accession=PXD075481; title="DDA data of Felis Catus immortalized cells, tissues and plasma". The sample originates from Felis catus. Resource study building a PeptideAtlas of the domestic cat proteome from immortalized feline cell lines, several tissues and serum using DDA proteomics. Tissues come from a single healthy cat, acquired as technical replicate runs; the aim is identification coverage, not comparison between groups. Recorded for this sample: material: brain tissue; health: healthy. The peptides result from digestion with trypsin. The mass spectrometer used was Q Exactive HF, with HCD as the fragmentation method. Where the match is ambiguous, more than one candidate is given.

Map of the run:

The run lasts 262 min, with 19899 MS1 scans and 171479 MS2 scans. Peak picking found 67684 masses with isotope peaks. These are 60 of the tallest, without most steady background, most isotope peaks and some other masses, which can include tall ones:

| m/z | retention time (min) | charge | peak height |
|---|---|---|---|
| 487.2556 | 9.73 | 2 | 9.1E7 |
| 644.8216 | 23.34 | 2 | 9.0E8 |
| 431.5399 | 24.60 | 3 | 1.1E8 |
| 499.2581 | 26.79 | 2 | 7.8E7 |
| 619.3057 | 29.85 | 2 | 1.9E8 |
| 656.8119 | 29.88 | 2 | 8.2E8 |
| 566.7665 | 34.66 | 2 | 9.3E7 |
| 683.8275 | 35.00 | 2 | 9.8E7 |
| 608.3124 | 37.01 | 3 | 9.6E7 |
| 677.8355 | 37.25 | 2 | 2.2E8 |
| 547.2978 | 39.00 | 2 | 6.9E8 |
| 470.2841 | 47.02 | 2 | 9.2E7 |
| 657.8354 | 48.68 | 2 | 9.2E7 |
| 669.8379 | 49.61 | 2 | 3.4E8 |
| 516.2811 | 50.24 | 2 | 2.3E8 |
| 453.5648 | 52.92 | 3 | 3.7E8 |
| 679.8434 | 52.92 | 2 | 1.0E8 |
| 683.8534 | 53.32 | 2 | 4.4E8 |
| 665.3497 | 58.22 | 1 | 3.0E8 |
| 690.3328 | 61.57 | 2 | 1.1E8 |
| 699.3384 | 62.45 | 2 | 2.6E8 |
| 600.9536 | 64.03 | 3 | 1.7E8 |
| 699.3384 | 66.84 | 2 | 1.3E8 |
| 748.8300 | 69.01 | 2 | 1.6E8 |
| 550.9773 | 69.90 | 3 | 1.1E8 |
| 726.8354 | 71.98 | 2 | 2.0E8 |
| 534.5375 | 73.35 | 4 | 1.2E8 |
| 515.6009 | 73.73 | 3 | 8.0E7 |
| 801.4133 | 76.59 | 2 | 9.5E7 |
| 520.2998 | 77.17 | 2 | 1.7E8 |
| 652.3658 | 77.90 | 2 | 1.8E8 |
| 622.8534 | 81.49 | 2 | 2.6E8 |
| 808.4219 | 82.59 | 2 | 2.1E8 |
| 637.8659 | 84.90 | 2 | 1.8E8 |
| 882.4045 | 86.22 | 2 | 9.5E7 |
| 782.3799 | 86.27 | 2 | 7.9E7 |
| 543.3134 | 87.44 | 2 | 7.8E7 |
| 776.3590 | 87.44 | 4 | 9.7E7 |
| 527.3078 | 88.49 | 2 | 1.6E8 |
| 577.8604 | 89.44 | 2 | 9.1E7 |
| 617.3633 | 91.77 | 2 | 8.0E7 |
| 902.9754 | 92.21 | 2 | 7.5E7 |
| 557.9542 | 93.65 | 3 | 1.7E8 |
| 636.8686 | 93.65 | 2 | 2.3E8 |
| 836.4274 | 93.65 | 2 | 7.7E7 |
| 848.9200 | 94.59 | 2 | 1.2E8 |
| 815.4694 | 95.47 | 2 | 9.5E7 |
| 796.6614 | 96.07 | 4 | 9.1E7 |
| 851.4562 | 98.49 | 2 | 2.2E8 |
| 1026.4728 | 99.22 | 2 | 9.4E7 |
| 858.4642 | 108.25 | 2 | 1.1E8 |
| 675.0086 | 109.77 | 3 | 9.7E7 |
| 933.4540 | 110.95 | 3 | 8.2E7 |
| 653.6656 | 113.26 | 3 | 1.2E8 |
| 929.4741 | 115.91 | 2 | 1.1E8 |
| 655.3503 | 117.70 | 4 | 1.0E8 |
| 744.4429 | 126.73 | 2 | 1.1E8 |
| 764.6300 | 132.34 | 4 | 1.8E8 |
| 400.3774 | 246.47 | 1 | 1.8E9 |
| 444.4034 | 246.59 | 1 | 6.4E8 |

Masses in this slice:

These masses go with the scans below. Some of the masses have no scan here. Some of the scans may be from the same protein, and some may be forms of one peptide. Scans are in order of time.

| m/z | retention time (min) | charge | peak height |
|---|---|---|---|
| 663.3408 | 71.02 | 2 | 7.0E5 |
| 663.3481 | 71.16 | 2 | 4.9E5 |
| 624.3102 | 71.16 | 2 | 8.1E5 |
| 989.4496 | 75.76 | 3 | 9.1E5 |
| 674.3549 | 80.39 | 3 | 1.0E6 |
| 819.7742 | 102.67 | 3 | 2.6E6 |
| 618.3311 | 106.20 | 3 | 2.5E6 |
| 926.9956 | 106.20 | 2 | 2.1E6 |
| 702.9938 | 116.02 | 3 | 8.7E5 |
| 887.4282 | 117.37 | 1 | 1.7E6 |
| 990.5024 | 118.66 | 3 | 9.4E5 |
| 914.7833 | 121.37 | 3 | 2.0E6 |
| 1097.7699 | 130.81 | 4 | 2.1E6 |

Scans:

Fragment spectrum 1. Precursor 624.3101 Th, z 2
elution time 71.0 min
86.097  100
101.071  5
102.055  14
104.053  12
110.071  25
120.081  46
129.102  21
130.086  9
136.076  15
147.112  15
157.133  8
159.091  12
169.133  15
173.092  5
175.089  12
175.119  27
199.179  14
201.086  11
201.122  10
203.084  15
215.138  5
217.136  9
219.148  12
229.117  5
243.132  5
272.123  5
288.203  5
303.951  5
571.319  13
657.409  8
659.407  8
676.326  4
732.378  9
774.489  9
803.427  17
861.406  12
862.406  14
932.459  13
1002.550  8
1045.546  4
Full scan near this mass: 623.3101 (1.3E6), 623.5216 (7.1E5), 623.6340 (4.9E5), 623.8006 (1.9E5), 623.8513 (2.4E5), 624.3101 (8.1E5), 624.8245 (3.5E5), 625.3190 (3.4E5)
Peak identities: [(175.119, "y_1 +R"), (288.203, "y_2 +L"), (732.378, "y_6"), (803.427, "y_7 +A"), (932.459, "y_8 +E"), (1045.546, "y_9 +L"), (203.084, "b_2 +MA"), (175.089, "a_2"), (86.097, "imm. L/I"), (102.055, "imm. E"), (104.053, "imm. M")]
Possible sequences:
- MALEAEVSELR, confident, 99%
From: Myosin heavy chain 14 (MYH14, A0ABI8A7B1)

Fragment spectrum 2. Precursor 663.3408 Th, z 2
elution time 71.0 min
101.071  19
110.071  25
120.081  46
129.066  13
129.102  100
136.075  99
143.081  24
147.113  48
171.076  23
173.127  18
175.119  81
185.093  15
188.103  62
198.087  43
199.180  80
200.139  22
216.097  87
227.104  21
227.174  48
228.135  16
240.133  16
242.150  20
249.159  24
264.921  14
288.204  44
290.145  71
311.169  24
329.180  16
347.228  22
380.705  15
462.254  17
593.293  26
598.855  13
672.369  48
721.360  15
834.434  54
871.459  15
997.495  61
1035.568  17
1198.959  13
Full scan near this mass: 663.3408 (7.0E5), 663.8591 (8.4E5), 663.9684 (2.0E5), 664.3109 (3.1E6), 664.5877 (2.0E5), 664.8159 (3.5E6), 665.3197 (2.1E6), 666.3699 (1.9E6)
Peak identities: [(147.113, "y_1 +K"), (347.228, "y_3 +SL"), (462.254, "y_4 +D"), (593.293, "y_5 +M"), (834.434, "y_7 +LQ"), (997.495, "y_8 +Y"), (216.097, "b_2 +NT"), (329.180, "b_3 +L"), (129.102, "y_1-H2O"), (198.087, "b_2-H2O"), (311.169, "b_3-H2O"), (188.103, "a_2"), (101.071, "imm. Q"), (136.075, "imm. Y")]
Possible sequences:
- NTLYLQMDSLK, confident, 99%
From: IgH variable region (A0A291NGY1)

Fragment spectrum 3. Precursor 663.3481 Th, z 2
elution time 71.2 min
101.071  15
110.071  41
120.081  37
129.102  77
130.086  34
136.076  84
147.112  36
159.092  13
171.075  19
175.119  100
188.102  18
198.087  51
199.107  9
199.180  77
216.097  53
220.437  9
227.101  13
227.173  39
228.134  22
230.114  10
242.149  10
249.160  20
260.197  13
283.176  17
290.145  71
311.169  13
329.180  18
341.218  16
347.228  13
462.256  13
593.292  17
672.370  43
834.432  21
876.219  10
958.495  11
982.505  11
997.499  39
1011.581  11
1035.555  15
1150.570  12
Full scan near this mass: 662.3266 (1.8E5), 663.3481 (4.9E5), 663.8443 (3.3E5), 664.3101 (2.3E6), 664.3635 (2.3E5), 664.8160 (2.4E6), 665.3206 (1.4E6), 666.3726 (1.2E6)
The same precursor as scan 2 and at about the same time. Recurring here: that scan's b_2, b_3, y_1, y_3, y_4, y_5, y_7 and y_8.
Peak identities: [(147.112, "y_1 +K"), (260.197, "y_2 +L"), (347.228, "y_3 +S"), (462.256, "y_4 +D"), (593.292, "y_5 +M"), (834.432, "y_7 +LQ"), (997.499, "y_8 +Y"), (216.097, "b_2 +NT"), (329.180, "b_3 +L"), (129.102, "y_1-H2O"), (130.086, "y_1-NH3"), (198.087, "b_2-H2O"), (311.169, "b_3-H2O"), (188.102, "a_2"), (101.071, "imm. Q"), (136.076, "imm. Y")]
Possible sequences:
- NTLYLQMDSLK, confident, 99%
From: IgH variable region (A0A291NGY1)

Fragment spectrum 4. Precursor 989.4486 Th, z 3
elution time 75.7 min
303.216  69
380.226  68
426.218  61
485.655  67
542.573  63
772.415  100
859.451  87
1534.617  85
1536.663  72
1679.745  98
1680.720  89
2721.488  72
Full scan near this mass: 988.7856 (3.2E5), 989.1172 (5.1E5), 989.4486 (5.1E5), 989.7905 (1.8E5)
Peak identities: [(303.216, "y_2 +RK"), (772.415, "y_6"), (859.451, "y_7 +S"), (1679.745, "y_15"), (1680.720, "b_18-H2O")]
Possible sequences:
- LSAQESAPVMN(deam)GVSGPDGEDYSPWADRK as its M+2 isotope, tentative, 50%
- LSAQESAPVMNGVSGPDGEDYSPWADRK as its M+3 isotope, doubtful, 5%
A deamidated peptide is hard to tell from a heavier isotope of the unmodified one.
From: BAR/IMD domain-containing adapter protein 2 (BAIAP2, A0ABI7ZSN9), if the peptide is right

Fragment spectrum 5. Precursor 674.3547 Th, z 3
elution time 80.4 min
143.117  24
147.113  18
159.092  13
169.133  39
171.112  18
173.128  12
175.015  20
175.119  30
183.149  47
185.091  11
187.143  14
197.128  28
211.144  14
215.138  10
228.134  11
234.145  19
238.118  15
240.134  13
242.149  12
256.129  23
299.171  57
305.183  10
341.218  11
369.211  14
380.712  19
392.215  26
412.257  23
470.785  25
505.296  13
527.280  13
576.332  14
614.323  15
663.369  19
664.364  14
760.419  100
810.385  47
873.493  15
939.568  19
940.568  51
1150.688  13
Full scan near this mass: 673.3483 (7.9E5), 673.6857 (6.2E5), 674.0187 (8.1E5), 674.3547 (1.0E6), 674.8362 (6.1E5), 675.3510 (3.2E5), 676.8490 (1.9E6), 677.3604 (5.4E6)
Peak identities: [(147.113, "y_1 +K"), (234.145, "y_2 +S"), (305.183, "y_3 +A"), (392.215, "y_4 +S"), (505.296, "y_5 +L"), (576.332, "y_6 +A"), (663.369, "y_7 +S"), (760.419, "y_8 +P"), (380.712, "y_8++"), (873.493, "y_9 +L"), (171.112, "b_2 +AV"), (299.171, "b_3 +Q"), (412.257, "b_4 +L"), (614.323, "b_6 +MA"), (143.117, "a_2"), (183.149, "internal LP-CO"), (185.091, "internal PS"), (211.144, "internal LP"), (228.134, "internal VQ"), (238.118, "internal PSA-H2O"), (242.149, "internal QL"), (256.129, "internal PSA"), (341.218, "internal VQL"), (369.211, "internal LPSA"), (527.280, "internal PSALSA")]
Possible sequences:
- AVQLMASSN(deam)GSVLPSALSASK as its M+2 isotope, leaning, 80%
- AVQLMASSNGSVLPSALSASK as its M+3 isotope, doubtful, 5%
A deamidated peptide is hard to tell from a heavier isotope of the unmodified one.
From: BAR/IMD domain-containing adapter protein 2 (BAIAP2, A0ABI7ZSN9)

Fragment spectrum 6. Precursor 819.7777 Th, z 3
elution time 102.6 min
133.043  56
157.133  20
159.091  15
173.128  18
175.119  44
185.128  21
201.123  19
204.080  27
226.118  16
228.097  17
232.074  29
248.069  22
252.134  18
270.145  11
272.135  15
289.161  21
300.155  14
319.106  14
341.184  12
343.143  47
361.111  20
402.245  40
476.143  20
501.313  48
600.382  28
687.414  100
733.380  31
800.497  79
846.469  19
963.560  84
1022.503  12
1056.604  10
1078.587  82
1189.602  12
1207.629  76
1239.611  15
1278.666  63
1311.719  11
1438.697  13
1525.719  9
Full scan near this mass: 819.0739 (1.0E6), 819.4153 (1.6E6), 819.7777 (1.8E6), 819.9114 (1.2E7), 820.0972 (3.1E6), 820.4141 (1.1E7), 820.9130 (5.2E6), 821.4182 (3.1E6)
Peak identities: [(175.119, "y_1 +R"), (733.380, "y_7"), (846.469, "y_8 +L"), (1056.604, "y_10 +PI"), (1311.719, "y_13 +PTG"), (185.128, "b_2 +AI"), (157.133, "a_2")]
Possible sequences:
- AIVFETVEAGEPTGPILGTEALSR, fairly confident, 90%
From: Microtubule associated protein 1A (MAP1A, A0ABI7Z5R3)
Likely co-fragmented peptide: LSC(cam)AEDYLSVVLNR [z=2] - b_2 201.123, y_2 289.161, y_3 402.245, y_4 501.313, y_5 600.382, y_6 687.414, y_7 800.497, y_8 963.560, y_9 1078.587, y_10 1207.629, y_11 1278.666, y_12 1438.697, y_13 1525.719

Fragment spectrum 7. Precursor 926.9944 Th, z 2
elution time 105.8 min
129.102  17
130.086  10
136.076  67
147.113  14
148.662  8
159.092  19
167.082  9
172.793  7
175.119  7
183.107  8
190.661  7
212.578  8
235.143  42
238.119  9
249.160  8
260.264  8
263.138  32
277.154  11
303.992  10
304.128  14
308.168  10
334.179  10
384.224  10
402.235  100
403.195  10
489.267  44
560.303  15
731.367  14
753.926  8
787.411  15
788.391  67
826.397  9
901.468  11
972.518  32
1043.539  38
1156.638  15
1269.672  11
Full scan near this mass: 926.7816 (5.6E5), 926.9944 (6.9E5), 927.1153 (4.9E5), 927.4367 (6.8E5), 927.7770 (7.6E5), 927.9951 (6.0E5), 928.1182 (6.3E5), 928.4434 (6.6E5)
Peak identities: [(147.113, "y_1 +K"), (402.235, "y_4 +PSA"), (489.267, "y_5 +S"), (560.303, "y_6 +A"), (731.367, "y_8 +GN"), (788.391, "y_9 +G"), (901.468, "y_10 +L"), (972.518, "y_11 +A"), (1043.539, "y_12 +A"), (1156.638, "y_13 +L"), (263.138, "b_2 +YV"), (334.179, "b_3 +A"), (129.102, "y_1-H2O"), (130.086, "y_1-NH3"), (384.224, "y_4-H2O"), (787.411, "y_17-NH3++"), (403.195, "b_4-H2O"), (235.143, "a_2"), (249.160, "internal YL-CO"), (277.154, "internal YL"), (136.076, "imm. Y")]
Possible sequences:
- YVASYLLAALGGNASPSAK, confident, 99%
From: Large ribosomal subunit protein P2 (RPLP2, A0ABI7W5G5)

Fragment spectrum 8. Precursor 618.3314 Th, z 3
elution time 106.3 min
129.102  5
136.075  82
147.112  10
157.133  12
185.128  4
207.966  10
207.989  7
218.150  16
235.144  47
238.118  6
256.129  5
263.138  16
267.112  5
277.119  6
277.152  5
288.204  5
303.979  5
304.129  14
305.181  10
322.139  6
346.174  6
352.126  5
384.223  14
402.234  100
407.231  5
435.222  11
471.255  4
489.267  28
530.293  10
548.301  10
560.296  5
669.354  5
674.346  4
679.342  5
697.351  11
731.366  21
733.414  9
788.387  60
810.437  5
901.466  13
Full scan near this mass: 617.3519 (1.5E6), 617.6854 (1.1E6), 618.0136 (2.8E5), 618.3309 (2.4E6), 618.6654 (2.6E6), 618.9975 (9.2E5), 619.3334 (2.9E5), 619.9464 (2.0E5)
Same neutral mass as scan 7, at another charge and at about the same time. Shared peaks include scan 7's b_2, y_1, y_4, y_5, y_6, y_8, y_9 and y_10.
Peak identities: [(147.112, "y_1 +K"), (218.150, "y_2 +A"), (305.181, "y_3 +S"), (402.234, "y_4 +P"), (489.267, "y_5 +S"), (560.296, "y_6 +A"), (674.346, "y_7 +N"), (731.366, "y_8 +G"), (788.387, "y_9 +G"), (901.466, "y_10 +L"), (263.138, "b_2 +YV"), (697.351, "b_6"), (810.437, "b_7 +L"), (129.102, "y_1-H2O"), (384.223, "y_4-H2O"), (471.255, "y_5-H2O"), (679.342, "b_6-H2O"), (235.144, "a_2"), (669.354, "a_6"), (157.133, "internal LA-CO"), (185.128, "internal LA"), (238.118, "internal ASP-H2O"), (256.129, "internal ASP"), (277.152, "internal YL"), (304.129, "internal ASY-H2O"), (322.139, "internal ASY"), (435.222, "internal ASYL"), (136.075, "imm. Y")]
Possible sequences:
- YVASYLLAALGGNASPSAK, confident, 99%
From: Large ribosomal subunit protein P2 (RPLP2, A0ABI7W5G5)

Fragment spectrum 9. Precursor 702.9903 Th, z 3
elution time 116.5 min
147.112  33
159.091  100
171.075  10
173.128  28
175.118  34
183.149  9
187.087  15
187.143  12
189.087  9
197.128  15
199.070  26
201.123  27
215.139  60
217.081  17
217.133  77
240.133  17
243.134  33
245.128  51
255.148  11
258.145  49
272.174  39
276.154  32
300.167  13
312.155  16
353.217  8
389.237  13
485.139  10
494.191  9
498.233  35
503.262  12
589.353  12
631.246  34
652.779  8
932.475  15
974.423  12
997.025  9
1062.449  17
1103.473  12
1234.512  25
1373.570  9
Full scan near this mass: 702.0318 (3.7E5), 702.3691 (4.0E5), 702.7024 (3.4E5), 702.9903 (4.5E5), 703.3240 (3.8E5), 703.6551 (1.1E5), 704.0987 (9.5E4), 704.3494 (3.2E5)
Peak identities: [(147.112, "y_1 +K"), (276.154, "y_2 +E"), (494.191, "y_4 +CD"), (631.246, "y_5 +H"), (974.423, "y_8 +TEL"), (1103.473, "y_9 +E"), (1234.512, "y_10 +M"), (217.081, "b_2 +ES"), (258.145, "y_2-H2O"), (187.087, "y_3-H2O++"), (199.070, "b_2-H2O"), (312.155, "b_3-H2O"), (498.233, "b_4-H2O"), (189.087, "a_2"), (173.128, "internal SI-CO"), (201.123, "internal SI"), (215.139, "internal EL-CO"), (217.133, "internal PF-CO"), (243.134, "internal EL"), (245.128, "internal PF"), (159.091, "imm. W")]
Possible sequences:
- ESIWLPFMETELHCDEK, confident, 99%
From: RB binding protein 9, serine hydrolase (RBBP9, A0ABI7VWF2)

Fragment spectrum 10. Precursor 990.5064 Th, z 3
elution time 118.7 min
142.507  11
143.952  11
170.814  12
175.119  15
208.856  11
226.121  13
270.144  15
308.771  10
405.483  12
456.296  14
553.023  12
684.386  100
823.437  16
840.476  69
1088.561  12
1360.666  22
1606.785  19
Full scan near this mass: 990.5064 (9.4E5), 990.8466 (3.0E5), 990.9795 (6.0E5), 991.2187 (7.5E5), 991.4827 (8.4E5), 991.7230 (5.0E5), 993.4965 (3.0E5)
Peak identities: [(175.119, "y_1 +R"), (456.296, "y_4 +PAL"), (684.386, "y_6 +PM"), (840.476, "y_8 +GV"), (1360.666, "y_12"), (1606.785, "y_14 +FV"), (823.437, "b_7"), (270.144, "internal PAT")]
Possible sequences:
- HKSEVEIPATVTAFVFEEDGVPMPALR, fairly confident, 90%
From: Class II aldolase/adducin N-terminal domain-containing protein (ADD2, A0ABI7XLS7)

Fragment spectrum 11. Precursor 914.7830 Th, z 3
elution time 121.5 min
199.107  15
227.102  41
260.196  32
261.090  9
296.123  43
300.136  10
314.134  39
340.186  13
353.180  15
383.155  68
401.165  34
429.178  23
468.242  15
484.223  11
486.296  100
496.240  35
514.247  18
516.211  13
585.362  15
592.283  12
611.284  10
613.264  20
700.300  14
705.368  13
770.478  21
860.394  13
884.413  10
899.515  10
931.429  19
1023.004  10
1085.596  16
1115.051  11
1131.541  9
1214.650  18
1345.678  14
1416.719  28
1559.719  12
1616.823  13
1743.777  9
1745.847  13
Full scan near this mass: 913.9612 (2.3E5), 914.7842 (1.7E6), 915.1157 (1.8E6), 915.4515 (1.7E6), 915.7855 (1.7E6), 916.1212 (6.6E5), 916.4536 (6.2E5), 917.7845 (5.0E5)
Peak identities: [(260.196, "y_2 +LK"), (486.296, "y_4 +PE"), (585.362, "y_5 +V"), (770.478, "y_7 +GK"), (899.515, "y_8 +E"), (1085.596, "y_9 +W"), (1214.650, "y_10 +E"), (1345.678, "y_11 +M"), (1416.719, "y_12 +A"), (1616.823, "y_14 +SI"), (1745.847, "y_15 +E"), (1023.004, "y_18++ +PAM"), (1115.051, "y_20++ +PS"), (314.134, "b_3 +SPE"), (401.165, "b_4 +S"), (514.247, "b_5 +L"), (296.123, "b_3-H2O"), (383.155, "b_4-H2O"), (496.240, "b_5-H2O"), (199.107, "internal PE-CO"), (227.102, "internal PE"), (261.090, "internal ME"), (300.136, "internal PAM"), (340.186, "internal PEL"), (353.180, "internal PSPA"), (429.178, "internal PAME"), (484.223, "internal PSPAM"), (516.211, "internal PAMES"), (613.264, "internal PSPAME")]
Possible sequences:
- SPESLPSPAMESIAMEWEGKVPELK, confident, 99%
From: Microtubule associated protein 1A (MAP1A, A0ABI7Z5R3)

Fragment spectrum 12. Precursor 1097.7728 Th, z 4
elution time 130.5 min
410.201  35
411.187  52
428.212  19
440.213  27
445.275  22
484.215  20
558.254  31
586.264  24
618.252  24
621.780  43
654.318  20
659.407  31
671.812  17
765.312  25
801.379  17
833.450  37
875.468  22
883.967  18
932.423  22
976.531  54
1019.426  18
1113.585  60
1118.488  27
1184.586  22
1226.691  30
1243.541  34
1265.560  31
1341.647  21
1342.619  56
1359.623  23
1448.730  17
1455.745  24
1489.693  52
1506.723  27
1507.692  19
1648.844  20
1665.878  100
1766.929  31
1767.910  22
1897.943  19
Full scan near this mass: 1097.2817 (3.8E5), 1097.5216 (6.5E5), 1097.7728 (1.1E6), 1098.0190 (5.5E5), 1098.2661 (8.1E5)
Peak identities: [(445.275, "y_4"), (659.407, "y_6 +TL"), (875.468, "y_8 +TD"), (976.531, "y_9 +T"), (1113.585, "y_10 +H"), (1226.691, "y_11 +L"), (1455.745, "y_13 +ND"), (1665.878, "y_15 +PI"), (833.450, "y_15++"), (1766.929, "y_16 +T"), (883.967, "y_16++"), (1897.943, "y_17 +M"), (1341.647, "y_24++"), (428.212, "b_4"), (1359.623, "b_13"), (1506.723, "b_14 +F"), (1648.844, "y_15-NH3"), (410.201, "b_4-H2O"), (411.187, "b_4-NH3"), (558.254, "b_5-NH3"), (586.264, "b_11-H2O++"), (1243.541, "b_12-NH3"), (621.780, "b_12-H2O++"), (1342.619, "b_13-NH3"), (671.812, "b_13-NH3++"), (1489.693, "b_14-NH3"), (440.213, "internal PIND"), (618.252, "internal PTSSMN")]
Possible sequences:
- QIADFMASTSHAVFPTSSMNFSMMTPINDLHTTDTLNLAK as its M+2 isotope, leaning, 70%
- QIADFMASTSHAVFPTSSMN(deam)FSMMTPINDLHTTDTLNLAK as its M+1 isotope, doubtful, 20%
A deamidated peptide is hard to tell from a heavier isotope of the unmodified one.
From: Class II aldolase/adducin N-terminal domain-containing protein (ADD2, A0ABI7XLS7)

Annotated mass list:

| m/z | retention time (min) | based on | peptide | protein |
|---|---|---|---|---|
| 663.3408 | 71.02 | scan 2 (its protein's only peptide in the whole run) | NTLYLQMDSLK | IgH variable region (A0A291NGY1) (rests on one peptide) |
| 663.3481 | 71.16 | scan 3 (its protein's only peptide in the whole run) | NTLYLQMDSLK | IgH variable region (A0A291NGY1) (rests on one peptide) |
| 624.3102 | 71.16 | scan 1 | MALEAEVSELR | MYH14 |
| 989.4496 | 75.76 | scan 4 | LSAQESAPVMN(deam)GVSGPDGEDYSPWADRK as its M+2 isotope (uncertain) | BAIAP2, if the peptide is right |
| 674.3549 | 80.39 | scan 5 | AVQLMASSN(deam)GSVLPSALSASK as its M+2 isotope (uncertain) | BAIAP2 |
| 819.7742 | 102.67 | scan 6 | AIVFETVEAGEPTGPILGTEALSR | MAP1A |
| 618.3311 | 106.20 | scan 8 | YVASYLLAALGGNASPSAK | RPLP2 |
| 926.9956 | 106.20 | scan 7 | YVASYLLAALGGNASPSAK | RPLP2 |
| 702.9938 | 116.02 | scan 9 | ESIWLPFMETELHCDEK | RBBP9 |
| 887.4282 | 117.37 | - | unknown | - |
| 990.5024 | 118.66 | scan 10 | HKSEVEIPATVTAFVFEEDGVPMPALR | ADD2 |
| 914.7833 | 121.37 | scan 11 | SPESLPSPAMESIAMEWEGKVPELK | MAP1A |
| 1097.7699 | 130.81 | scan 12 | QIADFMASTSHAVFPTSSMNFSMMTPINDLHTTDTLNLAK as its M+2 isotope (uncertain) | ADD2 |

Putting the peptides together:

- Scans 6 and 11: 2 peptides of Microtubule associated protein 1A (MAP1A, A0ABI7Z5R3). These scans cover residues 1334-1357 and 1563-1587 of its 3034 residues.
- Scans 10 and 12: 2 peptides of Class II aldolase/adducin N-terminal domain-containing protein (ADD2, A0ABI7XLS7). These scans cover residues 89-128 and 394-420 of its 723 residues.